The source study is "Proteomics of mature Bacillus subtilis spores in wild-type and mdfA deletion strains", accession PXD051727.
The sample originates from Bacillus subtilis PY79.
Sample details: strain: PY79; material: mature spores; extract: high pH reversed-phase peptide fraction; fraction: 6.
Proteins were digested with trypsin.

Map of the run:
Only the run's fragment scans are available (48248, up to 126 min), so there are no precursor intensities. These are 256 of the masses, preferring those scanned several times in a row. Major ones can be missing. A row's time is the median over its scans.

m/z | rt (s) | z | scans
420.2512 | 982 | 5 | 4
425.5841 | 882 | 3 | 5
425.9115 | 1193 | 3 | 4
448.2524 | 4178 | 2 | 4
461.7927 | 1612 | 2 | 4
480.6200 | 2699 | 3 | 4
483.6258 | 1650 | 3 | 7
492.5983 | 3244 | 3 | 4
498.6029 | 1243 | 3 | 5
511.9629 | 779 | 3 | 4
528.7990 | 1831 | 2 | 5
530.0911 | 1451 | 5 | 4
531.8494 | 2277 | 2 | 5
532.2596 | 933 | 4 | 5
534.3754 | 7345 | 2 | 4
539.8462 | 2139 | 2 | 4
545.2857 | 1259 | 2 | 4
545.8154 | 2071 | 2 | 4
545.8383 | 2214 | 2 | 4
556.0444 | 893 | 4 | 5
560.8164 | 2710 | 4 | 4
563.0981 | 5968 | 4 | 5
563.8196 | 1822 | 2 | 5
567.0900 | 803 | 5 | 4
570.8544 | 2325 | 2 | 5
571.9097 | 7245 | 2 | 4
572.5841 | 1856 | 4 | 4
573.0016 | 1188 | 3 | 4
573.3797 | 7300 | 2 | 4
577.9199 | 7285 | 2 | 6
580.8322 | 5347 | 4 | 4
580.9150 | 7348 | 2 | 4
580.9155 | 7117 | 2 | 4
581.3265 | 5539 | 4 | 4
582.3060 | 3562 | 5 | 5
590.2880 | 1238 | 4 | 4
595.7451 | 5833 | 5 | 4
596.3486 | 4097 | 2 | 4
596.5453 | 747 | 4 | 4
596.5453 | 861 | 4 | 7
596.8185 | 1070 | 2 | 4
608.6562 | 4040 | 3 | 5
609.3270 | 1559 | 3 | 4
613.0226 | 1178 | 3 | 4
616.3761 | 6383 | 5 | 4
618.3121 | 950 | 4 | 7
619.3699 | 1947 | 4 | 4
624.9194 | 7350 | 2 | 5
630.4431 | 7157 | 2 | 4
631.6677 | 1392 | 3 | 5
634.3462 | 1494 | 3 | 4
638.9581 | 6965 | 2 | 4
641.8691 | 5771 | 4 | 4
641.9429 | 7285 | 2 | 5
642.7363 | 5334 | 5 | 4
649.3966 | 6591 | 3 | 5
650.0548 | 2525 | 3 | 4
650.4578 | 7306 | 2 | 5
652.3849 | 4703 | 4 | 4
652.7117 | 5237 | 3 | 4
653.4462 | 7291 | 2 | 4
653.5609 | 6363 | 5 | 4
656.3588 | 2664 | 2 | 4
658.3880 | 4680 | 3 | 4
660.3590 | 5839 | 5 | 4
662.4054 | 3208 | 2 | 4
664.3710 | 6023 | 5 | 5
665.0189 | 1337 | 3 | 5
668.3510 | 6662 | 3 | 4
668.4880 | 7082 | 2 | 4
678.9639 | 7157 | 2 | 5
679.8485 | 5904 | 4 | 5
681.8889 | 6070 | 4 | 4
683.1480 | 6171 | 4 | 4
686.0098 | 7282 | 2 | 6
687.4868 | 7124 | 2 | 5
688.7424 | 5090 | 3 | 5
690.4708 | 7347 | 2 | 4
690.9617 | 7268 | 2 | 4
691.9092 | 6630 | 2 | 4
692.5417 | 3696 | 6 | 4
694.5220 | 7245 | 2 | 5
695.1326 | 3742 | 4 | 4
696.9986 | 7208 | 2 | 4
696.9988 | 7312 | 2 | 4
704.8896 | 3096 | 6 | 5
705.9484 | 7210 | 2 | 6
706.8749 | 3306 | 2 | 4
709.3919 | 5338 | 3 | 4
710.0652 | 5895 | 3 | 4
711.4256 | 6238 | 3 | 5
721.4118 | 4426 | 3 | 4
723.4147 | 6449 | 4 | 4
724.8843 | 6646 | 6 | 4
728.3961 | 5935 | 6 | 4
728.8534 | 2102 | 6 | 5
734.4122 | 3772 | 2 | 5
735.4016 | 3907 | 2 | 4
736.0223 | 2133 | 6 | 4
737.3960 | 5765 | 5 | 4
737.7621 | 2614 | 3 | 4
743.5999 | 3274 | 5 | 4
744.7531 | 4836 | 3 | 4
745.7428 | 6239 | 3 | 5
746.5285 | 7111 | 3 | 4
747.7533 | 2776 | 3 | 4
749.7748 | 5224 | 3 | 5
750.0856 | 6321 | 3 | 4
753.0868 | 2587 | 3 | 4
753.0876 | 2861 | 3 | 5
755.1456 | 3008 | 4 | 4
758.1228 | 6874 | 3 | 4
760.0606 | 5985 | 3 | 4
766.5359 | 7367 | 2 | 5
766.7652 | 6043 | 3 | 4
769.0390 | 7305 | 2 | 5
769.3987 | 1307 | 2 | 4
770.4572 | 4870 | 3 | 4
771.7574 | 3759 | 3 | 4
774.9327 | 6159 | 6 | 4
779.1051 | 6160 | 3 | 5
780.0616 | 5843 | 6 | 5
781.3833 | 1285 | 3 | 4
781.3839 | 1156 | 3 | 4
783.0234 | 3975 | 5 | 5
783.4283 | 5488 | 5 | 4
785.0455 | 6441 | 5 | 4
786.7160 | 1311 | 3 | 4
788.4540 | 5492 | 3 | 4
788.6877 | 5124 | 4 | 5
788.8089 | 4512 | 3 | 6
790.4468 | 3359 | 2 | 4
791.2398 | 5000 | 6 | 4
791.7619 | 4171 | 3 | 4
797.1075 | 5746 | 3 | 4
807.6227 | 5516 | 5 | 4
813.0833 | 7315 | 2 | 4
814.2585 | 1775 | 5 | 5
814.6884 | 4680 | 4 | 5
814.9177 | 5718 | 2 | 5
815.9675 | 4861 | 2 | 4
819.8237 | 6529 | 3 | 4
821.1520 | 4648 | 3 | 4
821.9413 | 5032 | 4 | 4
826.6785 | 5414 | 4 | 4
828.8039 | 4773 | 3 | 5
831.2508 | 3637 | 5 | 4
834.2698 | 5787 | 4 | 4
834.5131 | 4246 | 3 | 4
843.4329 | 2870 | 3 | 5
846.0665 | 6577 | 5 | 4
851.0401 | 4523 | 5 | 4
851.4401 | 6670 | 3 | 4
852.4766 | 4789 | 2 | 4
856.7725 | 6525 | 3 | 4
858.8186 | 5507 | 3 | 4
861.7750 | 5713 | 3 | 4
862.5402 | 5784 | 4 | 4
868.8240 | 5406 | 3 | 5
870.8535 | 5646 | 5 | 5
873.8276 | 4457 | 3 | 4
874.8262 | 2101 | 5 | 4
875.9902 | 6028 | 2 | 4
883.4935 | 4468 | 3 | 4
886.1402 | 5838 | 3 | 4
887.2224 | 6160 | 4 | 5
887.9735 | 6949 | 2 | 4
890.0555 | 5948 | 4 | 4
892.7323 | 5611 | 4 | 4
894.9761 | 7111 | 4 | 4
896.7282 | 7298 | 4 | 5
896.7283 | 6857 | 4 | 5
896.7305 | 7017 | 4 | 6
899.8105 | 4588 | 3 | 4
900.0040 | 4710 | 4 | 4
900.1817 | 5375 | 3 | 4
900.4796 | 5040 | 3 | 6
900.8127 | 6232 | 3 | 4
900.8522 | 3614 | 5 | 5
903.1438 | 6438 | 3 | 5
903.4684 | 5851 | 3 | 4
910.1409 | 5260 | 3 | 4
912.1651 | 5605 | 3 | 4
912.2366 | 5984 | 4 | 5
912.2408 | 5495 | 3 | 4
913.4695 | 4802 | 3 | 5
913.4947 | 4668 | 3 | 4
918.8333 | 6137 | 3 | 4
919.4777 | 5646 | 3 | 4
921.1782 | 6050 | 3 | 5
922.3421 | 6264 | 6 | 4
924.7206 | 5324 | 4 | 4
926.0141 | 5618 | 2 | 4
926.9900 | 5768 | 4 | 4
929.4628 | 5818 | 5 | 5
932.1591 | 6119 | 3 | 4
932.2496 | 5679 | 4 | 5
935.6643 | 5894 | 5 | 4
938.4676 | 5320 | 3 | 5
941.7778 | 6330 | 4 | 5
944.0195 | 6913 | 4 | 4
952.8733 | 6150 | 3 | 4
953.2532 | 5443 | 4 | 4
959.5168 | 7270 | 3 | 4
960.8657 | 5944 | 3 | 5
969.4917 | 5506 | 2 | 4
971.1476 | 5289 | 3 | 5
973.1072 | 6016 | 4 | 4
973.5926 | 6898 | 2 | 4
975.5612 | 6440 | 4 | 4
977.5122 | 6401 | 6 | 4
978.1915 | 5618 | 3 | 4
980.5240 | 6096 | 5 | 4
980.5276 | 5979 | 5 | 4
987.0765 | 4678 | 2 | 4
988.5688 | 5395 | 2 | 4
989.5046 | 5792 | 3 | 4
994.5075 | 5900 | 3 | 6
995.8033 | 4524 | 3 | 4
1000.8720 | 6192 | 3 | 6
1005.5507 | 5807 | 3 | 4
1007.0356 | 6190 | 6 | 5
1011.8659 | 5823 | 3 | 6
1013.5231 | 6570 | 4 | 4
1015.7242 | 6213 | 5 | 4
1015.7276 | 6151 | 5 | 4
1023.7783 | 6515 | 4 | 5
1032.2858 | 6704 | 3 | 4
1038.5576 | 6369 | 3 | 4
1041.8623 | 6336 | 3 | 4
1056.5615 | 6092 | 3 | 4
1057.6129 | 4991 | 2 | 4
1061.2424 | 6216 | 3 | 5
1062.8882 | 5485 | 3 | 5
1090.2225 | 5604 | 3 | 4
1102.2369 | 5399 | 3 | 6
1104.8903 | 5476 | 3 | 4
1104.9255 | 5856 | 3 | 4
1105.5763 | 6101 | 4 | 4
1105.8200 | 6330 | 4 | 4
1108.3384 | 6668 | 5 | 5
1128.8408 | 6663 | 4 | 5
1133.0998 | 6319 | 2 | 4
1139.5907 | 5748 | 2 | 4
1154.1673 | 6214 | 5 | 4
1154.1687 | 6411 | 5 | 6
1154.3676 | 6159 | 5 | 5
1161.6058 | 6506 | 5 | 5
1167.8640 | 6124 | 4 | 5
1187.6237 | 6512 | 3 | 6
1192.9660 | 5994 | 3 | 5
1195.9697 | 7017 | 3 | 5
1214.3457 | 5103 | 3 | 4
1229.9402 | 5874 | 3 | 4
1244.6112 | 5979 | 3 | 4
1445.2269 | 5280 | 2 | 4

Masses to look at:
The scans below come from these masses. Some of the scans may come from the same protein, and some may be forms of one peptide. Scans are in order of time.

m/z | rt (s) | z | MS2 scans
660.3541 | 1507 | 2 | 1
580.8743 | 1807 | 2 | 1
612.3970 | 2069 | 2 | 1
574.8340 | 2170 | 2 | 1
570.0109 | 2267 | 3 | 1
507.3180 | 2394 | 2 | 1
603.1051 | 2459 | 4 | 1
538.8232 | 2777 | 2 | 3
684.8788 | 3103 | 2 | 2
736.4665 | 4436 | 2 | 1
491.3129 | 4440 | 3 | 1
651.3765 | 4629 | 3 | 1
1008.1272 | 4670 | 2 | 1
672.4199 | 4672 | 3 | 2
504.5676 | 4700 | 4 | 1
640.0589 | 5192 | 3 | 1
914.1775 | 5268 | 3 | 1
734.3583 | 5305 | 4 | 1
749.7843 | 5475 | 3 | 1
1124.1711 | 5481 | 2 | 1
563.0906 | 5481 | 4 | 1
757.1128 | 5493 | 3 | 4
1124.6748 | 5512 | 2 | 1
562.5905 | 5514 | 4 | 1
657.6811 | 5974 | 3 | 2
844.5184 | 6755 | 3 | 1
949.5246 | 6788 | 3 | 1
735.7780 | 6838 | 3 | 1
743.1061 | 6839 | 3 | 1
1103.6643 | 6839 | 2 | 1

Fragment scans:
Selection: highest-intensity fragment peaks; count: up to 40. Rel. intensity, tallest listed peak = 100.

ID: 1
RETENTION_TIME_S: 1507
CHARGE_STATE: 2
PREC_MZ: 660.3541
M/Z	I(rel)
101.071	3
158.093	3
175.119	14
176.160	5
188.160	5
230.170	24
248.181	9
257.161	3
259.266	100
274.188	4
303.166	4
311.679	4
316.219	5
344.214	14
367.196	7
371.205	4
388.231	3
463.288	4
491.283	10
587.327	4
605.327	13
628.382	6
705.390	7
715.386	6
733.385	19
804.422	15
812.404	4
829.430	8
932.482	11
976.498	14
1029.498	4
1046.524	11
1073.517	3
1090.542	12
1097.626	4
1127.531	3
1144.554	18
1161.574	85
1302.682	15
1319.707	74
Assignment: [TMT6plex]-NFNQAQNVR
Confidence in the match: 99%
Close rivals: none
Peaks accounted for: 1319.707 -> prec, 230.170 -> tag ion, 733.385 -> b4, 804.422 -> b5, 175.119 -> y1, 344.214 -> b1, 976.498 -> y8, 605.327 -> b3, 932.482 -> b6, 1046.524 -> b7, 491.283 -> b2, 829.430 -> y7, 705.390 -> a4, 715.386 -> y6, 316.219 -> a1, 587.327 -> y5, 812.404 -> y7-NH3, 1029.498 -> b7-NH3, 371.205 -> y3-NH3, 463.288 -> a2, 274.188 -> y2, 257.161 -> y2-NH3, 388.231 -> y3, 158.093 -> y1-NH3, 101.071 -> Q immonium

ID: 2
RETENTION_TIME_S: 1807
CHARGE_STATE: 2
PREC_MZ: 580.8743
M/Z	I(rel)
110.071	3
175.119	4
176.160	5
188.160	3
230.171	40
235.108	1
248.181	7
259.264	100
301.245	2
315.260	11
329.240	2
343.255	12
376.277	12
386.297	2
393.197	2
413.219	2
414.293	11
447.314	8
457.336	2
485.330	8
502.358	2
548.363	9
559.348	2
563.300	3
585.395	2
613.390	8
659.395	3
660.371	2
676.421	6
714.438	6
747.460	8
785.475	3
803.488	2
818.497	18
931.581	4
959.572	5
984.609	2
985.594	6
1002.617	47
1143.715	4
Assignment: [TMT6plex]-IAAQTAK[TMT6plex]
Confidence in the match: 99%
Close rivals: none
Peaks accounted for: 230.171 -> tag ion, 818.497 -> y6, 376.277 -> y1, 343.255 -> b1, 315.260 -> a1, 414.293 -> b2, 548.363 -> y3, 747.460 -> y5, 485.330 -> b3, 613.390 -> b4, 447.314 -> y2, 676.421 -> y4, 714.438 -> b5, 785.475 -> b6, 659.395 -> y4-NH3, 585.395 -> a4, 457.336 -> a3, 386.297 -> a2

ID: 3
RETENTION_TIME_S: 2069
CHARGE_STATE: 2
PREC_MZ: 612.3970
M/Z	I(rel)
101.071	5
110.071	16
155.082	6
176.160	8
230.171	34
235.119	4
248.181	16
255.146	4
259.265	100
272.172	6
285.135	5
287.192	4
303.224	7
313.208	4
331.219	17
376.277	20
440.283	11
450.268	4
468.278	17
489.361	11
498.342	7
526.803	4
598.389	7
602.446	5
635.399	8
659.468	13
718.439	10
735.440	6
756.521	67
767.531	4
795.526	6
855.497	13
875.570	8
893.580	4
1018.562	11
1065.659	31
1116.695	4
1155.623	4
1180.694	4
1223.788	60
Assignment: [TMT6plex]-THPGLLK[TMT6plex]
Confidence in the match: 99%
Close rivals: none
Peaks accounted for: 756.521 -> y5, 1223.788 -> prec, 230.171 -> tag ion, 376.277 -> y1, 331.219 -> b1, 468.278 -> b2, 110.071 -> H immonium, 659.468 -> y4, 489.361 -> y2, 440.283 -> a2, 303.224 -> a1, 735.440 -> b5, 602.446 -> y3, 450.268 -> b2-H2O, 893.580 -> y6

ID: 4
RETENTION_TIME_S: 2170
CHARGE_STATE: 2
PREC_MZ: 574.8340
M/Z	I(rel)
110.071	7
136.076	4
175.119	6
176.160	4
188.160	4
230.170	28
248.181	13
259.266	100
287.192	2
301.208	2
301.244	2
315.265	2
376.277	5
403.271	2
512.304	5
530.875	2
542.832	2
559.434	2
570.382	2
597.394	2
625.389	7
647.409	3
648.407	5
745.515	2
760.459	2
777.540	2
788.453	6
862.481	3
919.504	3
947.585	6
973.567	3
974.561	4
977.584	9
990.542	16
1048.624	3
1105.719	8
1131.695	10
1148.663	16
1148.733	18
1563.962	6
Assignment: [TMT6plex]-GPQIYVSR
Confidence in the match: 90%
Close rivals: none
Peaks accounted for: 230.170 -> tag ion, 1148.663 -> prec, 625.389 -> b4, 788.453 -> b5, 175.119 -> y1, 512.304 -> b3, 136.076 -> Y immonium, 974.561 -> b7, 862.481 -> y7, 597.394 -> a4, 287.192 -> b1, 760.459 -> a5

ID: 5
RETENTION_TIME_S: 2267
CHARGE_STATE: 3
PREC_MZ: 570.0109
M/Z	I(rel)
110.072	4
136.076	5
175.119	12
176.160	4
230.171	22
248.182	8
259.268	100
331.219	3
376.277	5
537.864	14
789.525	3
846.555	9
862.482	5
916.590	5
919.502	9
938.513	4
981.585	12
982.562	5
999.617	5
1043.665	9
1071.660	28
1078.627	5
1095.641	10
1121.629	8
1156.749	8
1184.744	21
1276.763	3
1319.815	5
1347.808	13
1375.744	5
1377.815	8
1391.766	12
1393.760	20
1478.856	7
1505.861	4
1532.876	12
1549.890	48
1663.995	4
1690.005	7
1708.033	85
Compared with scan 4, the neutral mass is about 559.36 Da heavier. Recurring here: that scan's y1 and y7. Moved by the same mass: scan 4's b1 to 846.555 (b4 here), b3 to 1071.660 (b6 here), b4 to 1184.744 (b7 here), b5 to 1347.808 (b8 here).
Assignment: [TMT6plex]-TTK[TMT6plex]GPQIYVSR
Confidence in the match: 99%
Close rivals: none
Peaks accounted for: 1071.660 -> b6, 230.171 -> tag ion, 1184.744 -> b7, 1347.808 -> b8, 175.119 -> y1, 1043.665 -> a6, 919.502 -> y8, 846.555 -> b4, 1377.815 -> y10, 1156.749 -> a7, 1319.815 -> a8, 136.076 -> Y immonium, 862.482 -> y7, 331.219 -> b1, 1276.763 -> y9, 789.525 -> b3

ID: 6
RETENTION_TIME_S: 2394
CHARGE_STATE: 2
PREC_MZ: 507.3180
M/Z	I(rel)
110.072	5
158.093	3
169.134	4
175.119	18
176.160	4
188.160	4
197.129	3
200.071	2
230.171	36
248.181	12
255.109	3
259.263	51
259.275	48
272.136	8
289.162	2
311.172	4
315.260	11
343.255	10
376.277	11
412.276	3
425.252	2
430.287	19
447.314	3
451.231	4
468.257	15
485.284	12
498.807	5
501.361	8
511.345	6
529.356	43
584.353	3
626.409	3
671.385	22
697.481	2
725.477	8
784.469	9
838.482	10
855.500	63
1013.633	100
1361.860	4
Assignment: [TMT6plex]-ISVPVNR
Confidence in the match: 99%
Close rivals: none
Peaks accounted for: 1013.633 -> prec, 529.356 -> b3, 230.171 -> tag ion, 671.385 -> y6, 430.287 -> b2, 175.119 -> y1, 468.257 -> y4-NH3, 485.284 -> y4, 315.260 -> a1, 343.255 -> b1, 501.361 -> a3, 725.477 -> b5, 272.136 -> y2-NH3, 511.345 -> b3-H2O, 498.807 -> prec-NH3++, 311.172 -> int. PVN, 158.093 -> y1-NH3, 626.409 -> b4, 584.353 -> y5, 412.276 -> b2-H2O, 697.481 -> a5, 289.162 -> y2

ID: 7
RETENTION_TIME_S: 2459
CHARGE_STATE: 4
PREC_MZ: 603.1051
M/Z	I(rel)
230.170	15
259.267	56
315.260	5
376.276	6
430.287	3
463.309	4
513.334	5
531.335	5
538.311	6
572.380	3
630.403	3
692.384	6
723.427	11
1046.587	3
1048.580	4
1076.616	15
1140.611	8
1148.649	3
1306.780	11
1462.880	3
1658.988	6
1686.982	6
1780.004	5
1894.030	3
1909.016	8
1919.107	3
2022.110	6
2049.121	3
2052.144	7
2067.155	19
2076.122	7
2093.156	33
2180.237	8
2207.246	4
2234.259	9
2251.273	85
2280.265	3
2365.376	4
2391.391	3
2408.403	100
Assignment: [TMT6plex]-ISTVSTERPK[TMT6plex]EPYSK[TMT6plex]
Confidence in the match: 99%
Close rivals: none
Peaks accounted for: 2067.155 -> y14, 230.170 -> tag ion, 723.427 -> y4, 1306.780 -> y7, 1658.988 -> a11, 1686.982 -> b11, 376.276 -> y1, 1780.004 -> y11, 531.335 -> b3, 315.260 -> a1, 463.309 -> y2, 430.287 -> b2, 630.403 -> b4, 1462.880 -> y8

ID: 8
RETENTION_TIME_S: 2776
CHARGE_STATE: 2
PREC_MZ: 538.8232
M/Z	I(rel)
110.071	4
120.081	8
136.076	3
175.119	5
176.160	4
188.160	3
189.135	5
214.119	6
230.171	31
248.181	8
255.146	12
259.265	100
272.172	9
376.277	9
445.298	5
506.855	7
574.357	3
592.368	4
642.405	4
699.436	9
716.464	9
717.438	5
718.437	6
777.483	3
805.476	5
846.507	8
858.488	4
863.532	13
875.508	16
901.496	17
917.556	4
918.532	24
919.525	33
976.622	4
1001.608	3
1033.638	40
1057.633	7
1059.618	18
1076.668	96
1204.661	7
Assignment: [TMT6plex]-ELGIYPR
Confidence in the match: 90%
Close rivals: none
Peaks accounted for: 230.171 -> tag ion, 255.146 -> y2-NH3, 272.172 -> y2, 718.437 -> y6, 175.119 -> y1, 805.476 -> b5, 642.405 -> b4, 136.076 -> Y immonium

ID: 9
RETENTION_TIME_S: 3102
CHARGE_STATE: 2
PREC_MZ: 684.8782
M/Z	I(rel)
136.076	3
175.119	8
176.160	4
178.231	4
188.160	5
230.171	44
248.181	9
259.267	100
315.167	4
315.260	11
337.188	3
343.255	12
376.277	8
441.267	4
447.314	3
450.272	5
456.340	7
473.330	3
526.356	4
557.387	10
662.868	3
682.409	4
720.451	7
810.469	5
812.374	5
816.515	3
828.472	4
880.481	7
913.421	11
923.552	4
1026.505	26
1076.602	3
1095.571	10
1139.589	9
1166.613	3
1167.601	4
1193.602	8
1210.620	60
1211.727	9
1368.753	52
Assignment: [TMT6plex]-ILTYC[Carbamidomethyl]TGGVR
Confidence in the match: 99%
Close rivals: none
Peaks accounted for: 1368.753 -> prec, 230.171 -> tag ion, 1026.505 -> y9, 343.255 -> b1, 315.260 -> a1, 913.421 -> y8, 557.387 -> b3, 1095.571 -> b8, 175.119 -> y1, 720.451 -> b4, 456.340 -> b2, 880.481 -> b5, 812.374 -> y7, 315.167 -> int. TGGV, 136.076 -> Y immonium

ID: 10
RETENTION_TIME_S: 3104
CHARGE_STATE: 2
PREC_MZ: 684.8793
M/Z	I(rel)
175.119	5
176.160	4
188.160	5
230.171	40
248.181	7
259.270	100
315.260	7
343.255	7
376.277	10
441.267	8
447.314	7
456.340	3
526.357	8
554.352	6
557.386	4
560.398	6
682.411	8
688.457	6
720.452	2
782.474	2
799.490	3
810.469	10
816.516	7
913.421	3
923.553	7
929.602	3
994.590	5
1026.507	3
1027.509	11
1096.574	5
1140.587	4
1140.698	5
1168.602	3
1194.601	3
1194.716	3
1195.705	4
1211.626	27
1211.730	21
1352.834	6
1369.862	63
Same precursor as scan 9 and at about the same time. Shared peaks include that scan's b1, b2, b3, b4, y1, y8 and y9.
Assignment: [TMT6plex]-ILTYC[Carbamidomethyl]TGGVR
Confidence in the match: 90%
Close rivals: none
Peaks accounted for: 230.171 -> tag ion, 315.260 -> a1, 343.255 -> b1, 175.119 -> y1, 557.386 -> b3, 456.340 -> b2, 1026.507 -> y9, 913.421 -> y8, 720.452 -> b4

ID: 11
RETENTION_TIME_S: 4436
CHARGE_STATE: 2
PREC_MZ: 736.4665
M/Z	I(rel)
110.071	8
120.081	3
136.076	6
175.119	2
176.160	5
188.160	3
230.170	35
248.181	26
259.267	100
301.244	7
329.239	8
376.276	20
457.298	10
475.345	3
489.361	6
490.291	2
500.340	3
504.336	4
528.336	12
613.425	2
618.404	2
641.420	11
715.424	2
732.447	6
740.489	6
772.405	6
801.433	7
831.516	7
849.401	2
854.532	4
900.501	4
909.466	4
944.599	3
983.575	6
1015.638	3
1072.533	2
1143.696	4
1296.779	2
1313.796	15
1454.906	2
Assignment: [TMT6plex]-VQAIVNELK[TMT6plex]
Confidence in the match: 99%
Close rivals: none
Peaks accounted for: 230.170 -> tag ion, 376.276 -> y1, 528.336 -> b3, 641.420 -> b4, 457.298 -> b2, 329.239 -> b1, 301.244 -> a1, 831.516 -> y5, 732.447 -> y4, 740.489 -> b5, 983.575 -> b7, 489.361 -> y2, 1143.696 -> y8, 854.532 -> b6, 944.599 -> y6, 500.340 -> a3, 1015.638 -> y7, 613.425 -> a4, 618.404 -> y3, 715.424 -> y4-NH3

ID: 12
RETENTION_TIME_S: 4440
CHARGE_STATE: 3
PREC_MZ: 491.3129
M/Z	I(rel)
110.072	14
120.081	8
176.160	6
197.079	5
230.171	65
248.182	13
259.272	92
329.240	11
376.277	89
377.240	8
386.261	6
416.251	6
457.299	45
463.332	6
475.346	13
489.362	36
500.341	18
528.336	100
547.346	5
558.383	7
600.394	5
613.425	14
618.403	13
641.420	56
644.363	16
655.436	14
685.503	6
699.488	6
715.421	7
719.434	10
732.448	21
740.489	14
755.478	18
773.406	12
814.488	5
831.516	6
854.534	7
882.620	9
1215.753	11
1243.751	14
Same neutral mass as scan 11, at another charge and at about the same time. Shared peaks include scan 11's b4, b5, b6, y1, y2, y3, y4 and y5.
Assignment: [TMT6plex]-VQAIVNELK[TMT6plex]
Confidence in the match: 99%
Close rivals: none
Peaks accounted for: 528.336 -> b3, 376.277 -> y1, 230.171 -> tag ion, 641.420 -> b4, 457.299 -> b2, 489.362 -> y2, 732.448 -> y4, 500.341 -> a3, 740.489 -> b5, 613.425 -> a4, 618.403 -> y3, 329.240 -> b1, 854.534 -> b6, 715.421 -> y4-NH3, 831.516 -> y5, 600.394 -> y3-H2O, 814.488 -> y5-NH3

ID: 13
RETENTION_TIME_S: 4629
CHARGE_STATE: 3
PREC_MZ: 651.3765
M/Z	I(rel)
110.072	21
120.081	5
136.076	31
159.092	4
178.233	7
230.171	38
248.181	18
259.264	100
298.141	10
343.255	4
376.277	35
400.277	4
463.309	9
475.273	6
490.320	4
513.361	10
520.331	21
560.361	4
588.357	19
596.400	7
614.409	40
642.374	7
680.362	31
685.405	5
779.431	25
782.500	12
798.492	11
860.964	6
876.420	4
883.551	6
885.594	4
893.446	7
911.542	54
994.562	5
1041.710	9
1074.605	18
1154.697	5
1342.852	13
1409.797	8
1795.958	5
Assignment: [TMT6plex]-GILTPAEYVVC[Carbamidomethyl]GSK[TMT6plex]
Confidence in the match: 90%
Close rivals: none
Peaks accounted for: 911.542 -> b7, 614.409 -> b4, 230.171 -> tag ion, 376.277 -> y1, 136.076 -> Y immonium, 680.362 -> y4, 779.431 -> y5, 520.331 -> y3, 1074.605 -> b8, 782.500 -> b6, 513.361 -> b3, 298.141 -> int. PAE, 463.309 -> y2, 596.400 -> b4-H2O, 883.551 -> a7, 400.277 -> b2

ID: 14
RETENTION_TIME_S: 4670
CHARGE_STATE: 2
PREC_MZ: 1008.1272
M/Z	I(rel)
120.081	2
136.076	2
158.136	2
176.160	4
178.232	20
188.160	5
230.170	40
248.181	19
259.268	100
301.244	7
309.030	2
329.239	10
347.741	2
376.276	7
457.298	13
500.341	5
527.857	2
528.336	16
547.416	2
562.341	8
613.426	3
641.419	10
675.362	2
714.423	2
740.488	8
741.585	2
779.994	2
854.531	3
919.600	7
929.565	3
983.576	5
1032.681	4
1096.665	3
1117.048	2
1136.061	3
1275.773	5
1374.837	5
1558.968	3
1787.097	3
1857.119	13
Against scan 11, this peptide measures about 543.32 Da heavier. Recurring here: scan 11's b1, b2, b3, b4, b5, b6, b7 and y1. Moved by the same mass: that scan's y2 to 1032.681 (y5 here), y4 to 1275.773 (y7 here), y5 to 1374.837 (y8 here), y7 to 1558.968 (y10 here).
Assignment: [TMT6plex]-VQAIVNELK[TMT6plex]GEK[TMT6plex]
Confidence in the match: 99%
Close rivals: none
Peaks accounted for: 230.170 -> tag ion, 528.336 -> b3, 457.298 -> b2, 329.239 -> b1, 641.419 -> b4, 562.341 -> y3, 740.488 -> b5, 301.244 -> a1, 376.276 -> y1, 919.600 -> y4, 500.341 -> a3, 1374.837 -> y8, 983.576 -> b7, 1275.773 -> y7, 1032.681 -> y5, 1558.968 -> y10, 854.531 -> b6, 613.426 -> a4, 1096.665 -> b8

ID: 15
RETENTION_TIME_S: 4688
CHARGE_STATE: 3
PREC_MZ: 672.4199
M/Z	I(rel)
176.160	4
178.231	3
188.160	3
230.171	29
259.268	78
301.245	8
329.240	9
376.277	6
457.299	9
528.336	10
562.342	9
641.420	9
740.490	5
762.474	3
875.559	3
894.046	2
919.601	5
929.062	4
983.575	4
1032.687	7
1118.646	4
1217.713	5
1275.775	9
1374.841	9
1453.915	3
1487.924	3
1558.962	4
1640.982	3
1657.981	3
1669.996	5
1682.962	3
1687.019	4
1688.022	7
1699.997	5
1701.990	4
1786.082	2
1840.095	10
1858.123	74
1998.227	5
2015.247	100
The same neutral mass as scan 14, in a different charge state and at about the same time. The peaks in common include scan 14's b7, y1, y3, y4, y5, y7, y8 and y10.
Assignment: [TMT6plex]-VQAIVNELK[TMT6plex]GEK[TMT6plex]
Confidence in the match: 99%
Close rivals: none
Peaks accounted for: 2015.247 -> prec, 230.171 -> tag ion, 528.336 -> b3, 562.342 -> y3, 329.240 -> b1, 641.420 -> b4, 1374.841 -> y8, 457.299 -> b2, 1275.775 -> y7, 301.245 -> a1, 1032.687 -> y5, 1688.022 -> y11 13C, 376.277 -> y1, 740.490 -> b5, 919.601 -> y4, 1669.996 -> y11-NH3, 1687.019 -> y11, 983.575 -> b7, 1558.962 -> y10, 1487.924 -> y9, 1453.915 -> b9

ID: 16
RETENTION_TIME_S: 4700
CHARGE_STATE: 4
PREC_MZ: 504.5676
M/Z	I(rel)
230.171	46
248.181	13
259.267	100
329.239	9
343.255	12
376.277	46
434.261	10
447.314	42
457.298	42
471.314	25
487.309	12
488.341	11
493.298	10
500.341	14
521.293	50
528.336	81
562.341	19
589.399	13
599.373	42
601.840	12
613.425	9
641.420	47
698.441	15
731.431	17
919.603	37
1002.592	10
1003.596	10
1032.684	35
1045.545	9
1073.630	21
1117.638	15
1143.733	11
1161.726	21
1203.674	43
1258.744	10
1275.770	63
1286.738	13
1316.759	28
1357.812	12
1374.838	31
Same neutral mass as scan 14, at another charge and at about the same time. Recurring here: scan 14's b3, b4, y1, y3, y4, y5, y7 and y8.
Assignment: [TMT6plex]-VQAIVNELK[TMT6plex]GEK[TMT6plex]
Confidence in the match: 99%
Close rivals: none
Peaks accounted for: 528.336 -> b3, 1275.770 -> y7, 641.420 -> b4, 230.171 -> tag ion, 376.277 -> y1, 457.298 -> b2, 919.603 -> y4, 1032.684 -> y5, 1374.838 -> y8, 1161.726 -> y6, 562.341 -> y3, 500.341 -> a3, 487.309 -> y2-H2O, 1357.812 -> y8-NH3, 1258.744 -> y7-NH3, 613.425 -> a4, 329.239 -> b1

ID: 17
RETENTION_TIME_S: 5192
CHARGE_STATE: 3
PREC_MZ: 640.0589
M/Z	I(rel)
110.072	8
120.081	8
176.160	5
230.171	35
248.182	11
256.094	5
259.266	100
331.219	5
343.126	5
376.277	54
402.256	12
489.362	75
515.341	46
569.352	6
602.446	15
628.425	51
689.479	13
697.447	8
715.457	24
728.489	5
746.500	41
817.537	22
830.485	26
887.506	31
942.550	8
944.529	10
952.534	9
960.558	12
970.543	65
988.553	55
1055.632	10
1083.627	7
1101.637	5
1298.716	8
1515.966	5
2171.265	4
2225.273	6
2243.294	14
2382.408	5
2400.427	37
Assignment: [TMT6plex]-TALLSDGTLAGSILK[TMT6plex]
Confidence in the match: 99%
Close rivals: none
Peaks accounted for: 489.362 -> y2, 970.543 -> b8-H2O, 988.553 -> b8, 376.277 -> y1, 628.425 -> b4, 515.341 -> b3, 746.500 -> y5, 230.171 -> tag ion, 887.506 -> b7, 830.485 -> b6, 715.457 -> b5, 817.537 -> y6, 602.446 -> y3, 689.479 -> y4, 402.256 -> b2, 960.558 -> a8, 697.447 -> b5-H2O, 1298.716 -> b12-H2O, 1083.627 -> b9-H2O, 728.489 -> y5-H2O, 331.219 -> b1, 1101.637 -> b9

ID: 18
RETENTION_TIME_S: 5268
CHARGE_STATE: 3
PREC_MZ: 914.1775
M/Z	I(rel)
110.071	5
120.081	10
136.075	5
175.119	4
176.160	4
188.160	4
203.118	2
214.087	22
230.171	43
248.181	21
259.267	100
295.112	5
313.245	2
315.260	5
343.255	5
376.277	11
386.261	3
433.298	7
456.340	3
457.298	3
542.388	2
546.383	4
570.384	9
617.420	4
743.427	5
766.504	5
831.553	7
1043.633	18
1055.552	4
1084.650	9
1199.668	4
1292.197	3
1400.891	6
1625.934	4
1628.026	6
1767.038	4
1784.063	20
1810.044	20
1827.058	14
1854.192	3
Assignment: no peptide assigned

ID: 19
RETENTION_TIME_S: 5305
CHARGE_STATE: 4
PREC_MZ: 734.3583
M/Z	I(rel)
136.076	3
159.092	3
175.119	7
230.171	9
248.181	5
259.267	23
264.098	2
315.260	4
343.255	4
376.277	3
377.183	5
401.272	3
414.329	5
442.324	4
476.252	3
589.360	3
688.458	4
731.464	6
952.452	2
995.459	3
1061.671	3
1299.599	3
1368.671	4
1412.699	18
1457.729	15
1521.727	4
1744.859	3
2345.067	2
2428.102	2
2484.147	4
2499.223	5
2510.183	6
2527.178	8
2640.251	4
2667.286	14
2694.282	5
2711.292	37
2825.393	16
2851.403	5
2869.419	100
Assignment: no peptide assigned

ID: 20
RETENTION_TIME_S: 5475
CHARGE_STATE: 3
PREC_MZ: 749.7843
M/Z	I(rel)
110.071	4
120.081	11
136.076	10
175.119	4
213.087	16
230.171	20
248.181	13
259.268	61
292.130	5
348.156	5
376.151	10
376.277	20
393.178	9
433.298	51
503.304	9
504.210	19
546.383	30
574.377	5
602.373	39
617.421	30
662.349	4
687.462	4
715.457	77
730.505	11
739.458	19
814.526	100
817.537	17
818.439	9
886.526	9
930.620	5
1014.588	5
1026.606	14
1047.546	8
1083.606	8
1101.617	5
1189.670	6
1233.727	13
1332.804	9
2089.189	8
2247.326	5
Assignment: [TMT6plex]-ATTVIVPDYQLSLAIGK[TMT6plex]
Confidence in the match: 99%
Close rivals: none
Peaks accounted for: 814.526 -> b6, 715.457 -> b5, 433.298 -> y2, 602.373 -> b4, 546.383 -> y3, 617.421 -> y4, 376.277 -> y1, 230.171 -> tag ion, 504.210 -> int. PDYQ, 817.537 -> y6, 213.087 -> int. PD, 1026.606 -> b8, 730.505 -> y5, 376.151 -> int. PDY, 136.076 -> Y immonium, 503.304 -> b3, 1189.670 -> b9, 292.130 -> int. YQ, 574.377 -> a4, 930.620 -> y7, 687.462 -> a5

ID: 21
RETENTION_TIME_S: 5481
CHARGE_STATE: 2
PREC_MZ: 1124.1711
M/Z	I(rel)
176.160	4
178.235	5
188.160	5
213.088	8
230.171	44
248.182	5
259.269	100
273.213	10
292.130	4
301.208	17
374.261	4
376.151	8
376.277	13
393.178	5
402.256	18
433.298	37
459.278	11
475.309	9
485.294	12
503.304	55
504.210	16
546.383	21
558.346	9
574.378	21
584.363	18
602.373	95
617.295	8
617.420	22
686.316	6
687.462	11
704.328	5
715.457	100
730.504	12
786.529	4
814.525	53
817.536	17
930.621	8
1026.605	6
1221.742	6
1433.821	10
Same neutral mass as scan 20, in a different charge state and at about the same time. Recurring here: that scan's b8, y1, y2, y3, y4, y5, y6 and y7.
Assignment: [TMT6plex]-ATTVIVPDYQLSLAIGK[TMT6plex]
Confidence in the match: 99%
Close rivals: none
Peaks accounted for: 715.457 -> b5, 602.373 -> b4, 503.304 -> b3, 814.525 -> b6, 230.171 -> tag ion, 433.298 -> y2, 617.420 -> y4, 546.383 -> y3, 574.378 -> a4, 402.256 -> b2, 584.363 -> b4-H2O, 817.536 -> y6, 301.208 -> b1, 504.210 -> int. PDYQ, 376.277 -> y1, 485.294 -> b3-H2O, 730.504 -> y5, 687.462 -> a5, 273.213 -> a1, 1433.821 -> y11, 475.309 -> a3, 930.621 -> y7, 617.295 -> int. PDYQL, 213.088 -> int. PD, 376.151 -> int. PDY, 1221.742 -> y9, 1026.605 -> b8, 704.328 -> int. PDYQLS, 786.529 -> a6, 374.261 -> a2, 292.130 -> int. YQ

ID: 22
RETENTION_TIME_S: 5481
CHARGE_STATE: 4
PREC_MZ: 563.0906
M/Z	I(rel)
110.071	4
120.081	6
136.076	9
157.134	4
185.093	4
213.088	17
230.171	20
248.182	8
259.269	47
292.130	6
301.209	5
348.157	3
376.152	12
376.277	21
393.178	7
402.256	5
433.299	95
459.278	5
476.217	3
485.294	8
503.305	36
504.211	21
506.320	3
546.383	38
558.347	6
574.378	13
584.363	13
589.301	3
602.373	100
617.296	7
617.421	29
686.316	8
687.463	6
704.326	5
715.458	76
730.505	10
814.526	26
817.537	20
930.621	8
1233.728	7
Assignment: [TMT6plex]-ATTVIVPDYQLSLAIGK[TMT6plex] via the M+2 peak
Confidence in the match: 98%
Close rivals: none
Peaks accounted for: 602.373 -> b4, 433.299 -> y2, 715.458 -> b5, 546.383 -> y3, 503.305 -> b3, 617.421 -> y4, 814.526 -> b6, 376.277 -> y1, 504.211 -> int. PDYQ, 817.537 -> y6, 230.171 -> tag ion, 213.088 -> int. PD, 584.363 -> b4-H2O, 574.378 -> a4, 376.152 -> int. PDY, 730.505 -> y5, 136.076 -> Y immonium, 930.621 -> y7, 485.294 -> b3-H2O, 617.296 -> int. PDYQL, 292.130 -> int. YQ, 687.463 -> a5, 402.256 -> b2, 301.209 -> b1, 704.326 -> int. PDYQLS, 185.093 -> int. PD-CO

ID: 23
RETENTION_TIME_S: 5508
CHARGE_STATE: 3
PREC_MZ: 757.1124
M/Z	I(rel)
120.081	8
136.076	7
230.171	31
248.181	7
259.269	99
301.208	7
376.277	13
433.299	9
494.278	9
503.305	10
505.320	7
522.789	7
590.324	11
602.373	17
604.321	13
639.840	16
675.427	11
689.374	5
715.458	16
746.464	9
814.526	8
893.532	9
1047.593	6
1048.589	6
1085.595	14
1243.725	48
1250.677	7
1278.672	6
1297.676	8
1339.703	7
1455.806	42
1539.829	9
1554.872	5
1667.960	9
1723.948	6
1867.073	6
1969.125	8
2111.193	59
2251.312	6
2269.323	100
Against scan 20, the neutral mass is about 21.98 Da heavier. Recurring here: that scan's b3, b4, b5, b6, y1 and y2. Shifted by that mass: that scan's b8 to 1048.589.
Assignment: [TMT6plex]-ATTVIVPDYQLSLAIGK[TMT6plex] and a sodium ion in place of a proton (+21.982 Da), position not fixed by the fragments
Confidence in the match: 90%
Close rivals: none
Peaks accounted for: 2269.323 -> prec, 1455.806 -> y11, 230.171 -> tag ion, 602.373 -> b4, 715.458 -> b5, 376.277 -> y1, 503.305 -> b3, 1539.829 -> b12, 433.299 -> y2, 1667.960 -> y13, 1969.125 -> y16, 814.526 -> b6, 301.208 -> b1, 1339.703 -> b10, 136.076 -> Y immonium, 1048.589 -> b8, 1723.948 -> b14, 1554.872 -> y12

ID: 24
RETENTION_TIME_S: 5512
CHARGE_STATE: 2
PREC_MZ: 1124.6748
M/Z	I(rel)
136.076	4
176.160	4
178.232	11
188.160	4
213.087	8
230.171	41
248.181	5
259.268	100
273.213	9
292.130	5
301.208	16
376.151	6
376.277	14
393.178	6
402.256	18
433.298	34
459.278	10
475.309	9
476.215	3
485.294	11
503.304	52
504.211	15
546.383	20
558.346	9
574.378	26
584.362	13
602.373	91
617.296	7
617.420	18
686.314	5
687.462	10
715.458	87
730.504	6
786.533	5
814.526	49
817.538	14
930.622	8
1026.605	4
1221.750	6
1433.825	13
Assignment: [TMT6plex]-ATTVIVPDYQLSLAIGK[TMT6plex] via the M+1 peak
Confidence in the match: 99%
Close rivals: none
Peaks accounted for: 602.373 -> b4, 715.458 -> b5, 503.304 -> b3, 814.526 -> b6, 230.171 -> tag ion, 433.298 -> y2, 574.378 -> a4, 546.383 -> y3, 402.256 -> b2, 617.420 -> y4, 301.208 -> b1, 504.211 -> int. PDYQ, 817.538 -> y6, 376.277 -> y1, 584.362 -> b4-H2O, 1433.825 -> y11, 485.294 -> b3-H2O, 687.462 -> a5, 273.213 -> a1, 475.309 -> a3, 930.622 -> y7, 213.087 -> int. PD, 617.296 -> int. PDYQL, 1221.750 -> y9, 730.504 -> y5, 376.151 -> int. PDY, 292.130 -> int. YQ, 786.533 -> a6, 136.076 -> Y immonium, 1026.605 -> b8

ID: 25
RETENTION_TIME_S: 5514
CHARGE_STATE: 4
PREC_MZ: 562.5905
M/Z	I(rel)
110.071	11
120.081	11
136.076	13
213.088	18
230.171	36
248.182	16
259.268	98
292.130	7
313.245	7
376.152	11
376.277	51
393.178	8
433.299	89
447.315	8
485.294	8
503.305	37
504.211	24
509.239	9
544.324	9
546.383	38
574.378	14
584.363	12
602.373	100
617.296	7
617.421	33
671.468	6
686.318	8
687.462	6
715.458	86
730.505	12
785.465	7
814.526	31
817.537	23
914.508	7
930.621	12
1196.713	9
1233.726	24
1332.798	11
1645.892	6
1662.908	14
Same neutral mass as scan 20, in a different charge state. The peaks in common include that scan's b6, y1, y2, y3, y4, y5, y6 and y7.
Assignment: [TMT6plex]-ATTVIVPDYQLSLAIGK[TMT6plex]
Confidence in the match: 99%
Close rivals: none
Peaks accounted for: 602.373 -> b4, 433.299 -> y2, 715.458 -> b5, 376.277 -> y1, 546.383 -> y3, 503.305 -> b3, 230.171 -> tag ion, 617.421 -> y4, 814.526 -> b6, 504.211 -> int. PDYQ, 817.537 -> y6, 213.088 -> int. PD, 574.378 -> a4, 136.076 -> Y immonium, 730.505 -> y5, 584.363 -> b4-H2O, 930.621 -> y7, 376.152 -> int. PDY, 485.294 -> b3-H2O, 292.130 -> int. YQ, 617.296 -> int. PDYQL, 687.462 -> a5

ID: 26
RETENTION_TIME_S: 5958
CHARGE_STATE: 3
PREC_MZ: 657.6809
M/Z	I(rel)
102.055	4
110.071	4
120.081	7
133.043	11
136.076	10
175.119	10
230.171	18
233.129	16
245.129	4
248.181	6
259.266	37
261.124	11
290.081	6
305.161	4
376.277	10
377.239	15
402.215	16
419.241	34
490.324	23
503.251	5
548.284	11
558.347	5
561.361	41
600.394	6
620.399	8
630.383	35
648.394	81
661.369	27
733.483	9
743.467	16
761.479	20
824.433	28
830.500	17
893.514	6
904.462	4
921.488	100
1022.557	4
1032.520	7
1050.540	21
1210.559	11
Assignment: [TMT6plex]-FLASIC[Carbamidomethyl]EPYLEPFR
Confidence in the match: 99%
Close rivals: none
Peaks accounted for: 921.488 -> y7, 648.394 -> b4, 561.361 -> b3, 630.383 -> b4-H2O, 419.241 -> y3, 824.433 -> y6, 661.369 -> y5, 490.324 -> b2, 761.479 -> b5, 230.171 -> tag ion, 402.215 -> y3-NH3, 233.129 -> int. PY-CO, 743.467 -> b5-H2O, 377.239 -> b1, 548.284 -> y4, 1210.559 -> y9, 261.124 -> int. PY, 133.043 -> C(cam) immonium, 175.119 -> y1, 136.076 -> Y immonium, 733.483 -> a5, 620.399 -> a4, 120.081 -> F immonium, 290.081 -> int. C[Carbamidomethyl]E, 503.251 -> int. EPYL, 305.161 -> y2-NH3, 102.055 -> E immonium, 904.462 -> y7-NH3, 245.129 -> int. PF

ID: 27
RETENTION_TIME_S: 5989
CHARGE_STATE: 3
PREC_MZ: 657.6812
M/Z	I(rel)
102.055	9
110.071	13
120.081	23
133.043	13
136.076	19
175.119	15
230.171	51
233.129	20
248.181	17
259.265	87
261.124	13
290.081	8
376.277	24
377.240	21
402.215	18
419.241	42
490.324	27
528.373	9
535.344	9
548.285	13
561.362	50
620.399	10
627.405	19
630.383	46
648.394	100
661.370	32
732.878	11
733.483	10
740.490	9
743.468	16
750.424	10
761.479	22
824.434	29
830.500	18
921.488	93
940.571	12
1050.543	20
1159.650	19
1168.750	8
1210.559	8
Same precursor as scan 26. Shared peaks include scan 26's b5, y1, y3, y4, y5, y6, y7 and y9.
Assignment: [TMT6plex]-FLASIC[Carbamidomethyl]EPYLEPFR
Confidence in the match: 99%
Close rivals: none
Peaks accounted for: 648.394 -> b4, 921.488 -> y7, 230.171 -> tag ion, 561.362 -> b3, 630.383 -> b4-H2O, 419.241 -> y3, 661.370 -> y5, 824.434 -> y6, 490.324 -> b2, 120.081 -> F immonium, 761.479 -> b5, 377.240 -> b1, 1050.543 -> b7, 233.129 -> int. PY-CO, 136.076 -> Y immonium, 402.215 -> y3-NH3, 743.468 -> b5-H2O, 175.119 -> y1, 261.124 -> int. PY, 548.285 -> y4, 133.043 -> C(cam) immonium, 620.399 -> a4, 733.483 -> a5, 102.055 -> E immonium, 1210.559 -> y9, 290.081 -> int. C[Carbamidomethyl]E

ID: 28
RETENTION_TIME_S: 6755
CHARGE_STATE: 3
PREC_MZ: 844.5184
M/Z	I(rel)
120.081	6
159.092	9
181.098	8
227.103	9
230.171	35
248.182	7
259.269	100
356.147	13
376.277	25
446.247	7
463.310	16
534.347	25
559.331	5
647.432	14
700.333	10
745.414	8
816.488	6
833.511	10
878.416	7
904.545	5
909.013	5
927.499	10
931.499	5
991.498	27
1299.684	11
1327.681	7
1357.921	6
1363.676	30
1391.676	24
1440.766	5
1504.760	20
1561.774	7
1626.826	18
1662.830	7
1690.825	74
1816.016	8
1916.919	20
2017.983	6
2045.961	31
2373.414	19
Assignment: [TMT6plex]-SELVESGIEGLK[TMT6plex]DIILK[TMT6plex] via the M+1 peak
Confidence in the match: 85%
Close rivals: none
Peaks accounted for: 230.171 -> tag ion, 376.277 -> y1, 1816.016 -> b13, 446.247 -> b2, 1357.921 -> y8, 931.499 -> b7, 559.331 -> b3

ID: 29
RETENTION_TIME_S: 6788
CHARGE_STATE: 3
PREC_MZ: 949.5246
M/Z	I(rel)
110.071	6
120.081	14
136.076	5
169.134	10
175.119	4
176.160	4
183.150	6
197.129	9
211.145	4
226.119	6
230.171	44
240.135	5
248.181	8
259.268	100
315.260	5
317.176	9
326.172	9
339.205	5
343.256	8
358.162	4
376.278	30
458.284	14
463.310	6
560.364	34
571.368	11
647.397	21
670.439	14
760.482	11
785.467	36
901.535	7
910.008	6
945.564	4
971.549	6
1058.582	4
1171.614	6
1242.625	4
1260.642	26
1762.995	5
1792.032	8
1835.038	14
Assignment: [TMT6plex]-IDIVNWSSDPVEFVANALSPSK[TMT6plex]
Confidence in the match: 90%
Close rivals: none
Peaks accounted for: 230.171 -> tag ion, 560.364 -> y3, 376.278 -> y1, 647.397 -> y4, 120.081 -> F immonium, 458.284 -> b2, 670.439 -> b4, 571.368 -> b3, 760.482 -> y5, 326.172 -> int. PVE, 343.256 -> b1, 463.310 -> y2, 315.260 -> a1, 1242.625 -> b9-NH3, 945.564 -> y7

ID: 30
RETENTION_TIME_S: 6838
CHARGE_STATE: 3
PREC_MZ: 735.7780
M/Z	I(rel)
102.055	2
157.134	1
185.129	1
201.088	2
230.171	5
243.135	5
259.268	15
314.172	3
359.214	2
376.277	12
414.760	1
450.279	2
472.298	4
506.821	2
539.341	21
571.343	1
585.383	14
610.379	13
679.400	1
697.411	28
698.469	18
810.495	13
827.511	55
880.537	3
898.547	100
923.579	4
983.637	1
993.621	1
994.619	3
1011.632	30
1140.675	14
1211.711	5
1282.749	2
Assignment: [TMT6plex]-EIIIEAIEAALISAYK[TMT6plex]
Confidence in the match: 99%
Close rivals: none
Peaks accounted for: 898.547 -> b6, 827.511 -> b5, 1011.632 -> b7, 697.411 -> y4, 539.341 -> y2, 698.469 -> b4, 585.383 -> b3, 1140.675 -> b8, 810.495 -> y5, 610.379 -> y3, 376.277 -> y1, 243.135 -> int. IE, 230.171 -> tag ion, 1211.711 -> b9, 923.579 -> y6, 472.298 -> b2, 314.172 -> int. IEA, 880.537 -> b6-H2O, 994.619 -> y7, 102.055 -> E immonium, 1282.749 -> b10, 201.088 -> int. EA, 359.214 -> b1, 185.129 -> int. AI, 157.134 -> int. AI-CO, 983.637 -> a7, 679.400 -> y4-H2O, 993.621 -> b7-H2O

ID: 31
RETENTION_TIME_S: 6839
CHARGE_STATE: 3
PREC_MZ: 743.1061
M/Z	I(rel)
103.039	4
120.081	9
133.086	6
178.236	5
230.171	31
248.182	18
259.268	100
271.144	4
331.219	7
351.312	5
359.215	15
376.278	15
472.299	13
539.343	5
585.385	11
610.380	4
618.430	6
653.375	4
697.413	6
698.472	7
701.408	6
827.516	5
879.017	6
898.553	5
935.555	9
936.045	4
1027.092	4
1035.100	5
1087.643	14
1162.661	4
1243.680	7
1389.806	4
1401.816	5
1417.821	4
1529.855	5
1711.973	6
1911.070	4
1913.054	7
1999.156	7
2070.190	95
Compared with scan 30, the neutral mass is about 21.98 Da heavier. The peaks in common include that scan's b3, b4, b5, b6, y1, y2, y3 and y4. Moved by the same mass: that scan's b8 to 1162.661.
Assignment: [TMT6plex]-EIIIEAIEAALISAYK[TMT6plex] plus a sodium ion in place of a proton (+21.982 Da), site not determined
Confidence in the match: 90%
Close rivals: none
Peaks accounted for: 230.171 -> tag ion, 376.278 -> y1, 359.215 -> b1, 472.299 -> b2, 585.385 -> b3, 698.472 -> b4, 331.219 -> a1, 697.413 -> y4, 539.343 -> y2, 898.553 -> b6, 827.516 -> b5, 1529.855 -> y12, 610.380 -> y3, 1417.821 -> b11, 1162.661 -> b8

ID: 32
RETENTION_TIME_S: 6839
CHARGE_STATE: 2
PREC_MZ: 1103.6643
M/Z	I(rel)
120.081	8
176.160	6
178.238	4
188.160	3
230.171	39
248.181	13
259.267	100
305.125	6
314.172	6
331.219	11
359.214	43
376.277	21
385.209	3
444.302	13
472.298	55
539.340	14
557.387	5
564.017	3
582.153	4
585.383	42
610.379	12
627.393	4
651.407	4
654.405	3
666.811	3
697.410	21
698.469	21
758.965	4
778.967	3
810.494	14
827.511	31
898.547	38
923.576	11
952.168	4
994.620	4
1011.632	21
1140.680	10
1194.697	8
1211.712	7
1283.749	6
Assignment: [TMT6plex]-EIIIEAIEAALISAYK[TMT6plex] via the M+1 peak
Confidence in the match: 99%
Close rivals: none
Peaks accounted for: 472.298 -> b2, 359.214 -> b1, 585.383 -> b3, 230.171 -> tag ion, 898.547 -> b6, 827.511 -> b5, 1011.632 -> b7, 697.410 -> y4, 698.469 -> b4, 376.277 -> y1, 539.340 -> y2, 810.494 -> y5, 444.302 -> a2, 610.379 -> y3, 331.219 -> a1, 923.576 -> y6, 1140.680 -> b8, 1194.697 -> y9, 1211.712 -> b9, 314.172 -> int. IEA, 557.387 -> a3, 994.620 -> y7, 385.209 -> int. AIEA

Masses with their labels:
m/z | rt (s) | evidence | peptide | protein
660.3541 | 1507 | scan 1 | [TMT6plex]-NFNQAQNVR | nusA
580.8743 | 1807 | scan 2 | [TMT6plex]-IAAQTAK[TMT6plex] | nusA
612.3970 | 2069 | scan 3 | [TMT6plex]-THPGLLK[TMT6plex] | nusA
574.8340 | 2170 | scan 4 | [TMT6plex]-GPQIYVSR | nusA
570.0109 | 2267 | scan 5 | [TMT6plex]-TTK[TMT6plex]GPQIYVSR | nusA
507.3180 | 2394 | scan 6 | [TMT6plex]-ISVPVNR | trhO
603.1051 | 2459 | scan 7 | [TMT6plex]-ISTVSTERPK[TMT6plex]EPYSK[TMT6plex] | nagA
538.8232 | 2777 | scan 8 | [TMT6plex]-ELGIYPR | nusA
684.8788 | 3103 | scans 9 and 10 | [TMT6plex]-ILTYC[Carbamidomethyl]TGGVR | trhO
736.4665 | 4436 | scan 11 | [TMT6plex]-VQAIVNELK[TMT6plex] | nusA
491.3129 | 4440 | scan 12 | [TMT6plex]-VQAIVNELK[TMT6plex] | nusA
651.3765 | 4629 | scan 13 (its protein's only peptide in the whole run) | [TMT6plex]-GILTPAEYVVC[Carbamidomethyl]GSK[TMT6plex] | ybcI (rests on one peptide)
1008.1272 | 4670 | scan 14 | [TMT6plex]-VQAIVNELK[TMT6plex]GEK[TMT6plex] | nusA
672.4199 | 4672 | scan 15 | [TMT6plex]-VQAIVNELK[TMT6plex]GEK[TMT6plex] | nusA
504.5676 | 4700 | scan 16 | [TMT6plex]-VQAIVNELK[TMT6plex]GEK[TMT6plex] | nusA
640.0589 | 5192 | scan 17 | [TMT6plex]-TALLSDGTLAGSILK[TMT6plex] | nagA
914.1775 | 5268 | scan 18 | unlabelled | -
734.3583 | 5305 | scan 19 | unlabelled | -
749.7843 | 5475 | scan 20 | [TMT6plex]-ATTVIVPDYQLSLAIGK[TMT6plex] | nusA
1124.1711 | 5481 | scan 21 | [TMT6plex]-ATTVIVPDYQLSLAIGK[TMT6plex] | nusA
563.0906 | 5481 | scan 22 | [TMT6plex]-ATTVIVPDYQLSLAIGK[TMT6plex] via the M+2 peak | nusA
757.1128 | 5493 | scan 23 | [TMT6plex]-ATTVIVPDYQLSLAIGK[TMT6plex] and a sodium ion in place of a proton (+21.982 Da), position not fixed by the fragments | nusA
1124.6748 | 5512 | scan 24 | [TMT6plex]-ATTVIVPDYQLSLAIGK[TMT6plex] via the M+1 peak | nusA
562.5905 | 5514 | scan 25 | [TMT6plex]-ATTVIVPDYQLSLAIGK[TMT6plex] | nusA
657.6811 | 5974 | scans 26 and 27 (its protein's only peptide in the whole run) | [TMT6plex]-FLASIC[Carbamidomethyl]EPYLEPFR | ylmG (rests on one peptide)
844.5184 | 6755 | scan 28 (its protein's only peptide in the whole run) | [TMT6plex]-SELVESGIEGLK[TMT6plex]DIILK[TMT6plex] via the M+1 peak | ybcI (rests on one peptide)
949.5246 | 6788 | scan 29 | [TMT6plex]-IDIVNWSSDPVEFVANALSPSK[TMT6plex] | nusA
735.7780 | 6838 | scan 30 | [TMT6plex]-EIIIEAIEAALISAYK[TMT6plex] | nusA
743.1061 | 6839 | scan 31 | [TMT6plex]-EIIIEAIEAALISAYK[TMT6plex] plus a sodium ion in place of a proton (+21.982 Da), site not determined | nusA
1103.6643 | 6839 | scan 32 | [TMT6plex]-EIIIEAIEAALISAYK[TMT6plex] via the M+1 peak | nusA

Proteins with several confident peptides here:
- Scans 1, 2, 3, 4, 5, 8, 11, 12, 14, 15, 16, 20, 21, 22, 23, 24, 25, 29, 30, 31 and 32: 11 peptides of Transcription termination/antitermination protein NusA (nusA, P32727). These scans cover residues 21-36, 38-46, 105-111, 188-205, 258-291, 303-319 and 345-351 of its 371 residues.
- Scans 6, 9 and 10: 2 peptides of tRNA uridine(34) hydroxylase (trhO, O31457). These scans cover residues 175-184 and 232-238 of its 322 residues.
- Scans 7 and 17: 2 peptides of N-acetylglucosamine-6-phosphate deacetylase (nagA, O34450). These scans cover residues 31-45 and 306-320 of its 396 residues.
- Scans 13 and 28: 2 peptides of Uncharacterized protein YbcI (ybcI, O34380). These scans cover residues 46-59 and 70-86 of its 124 residues.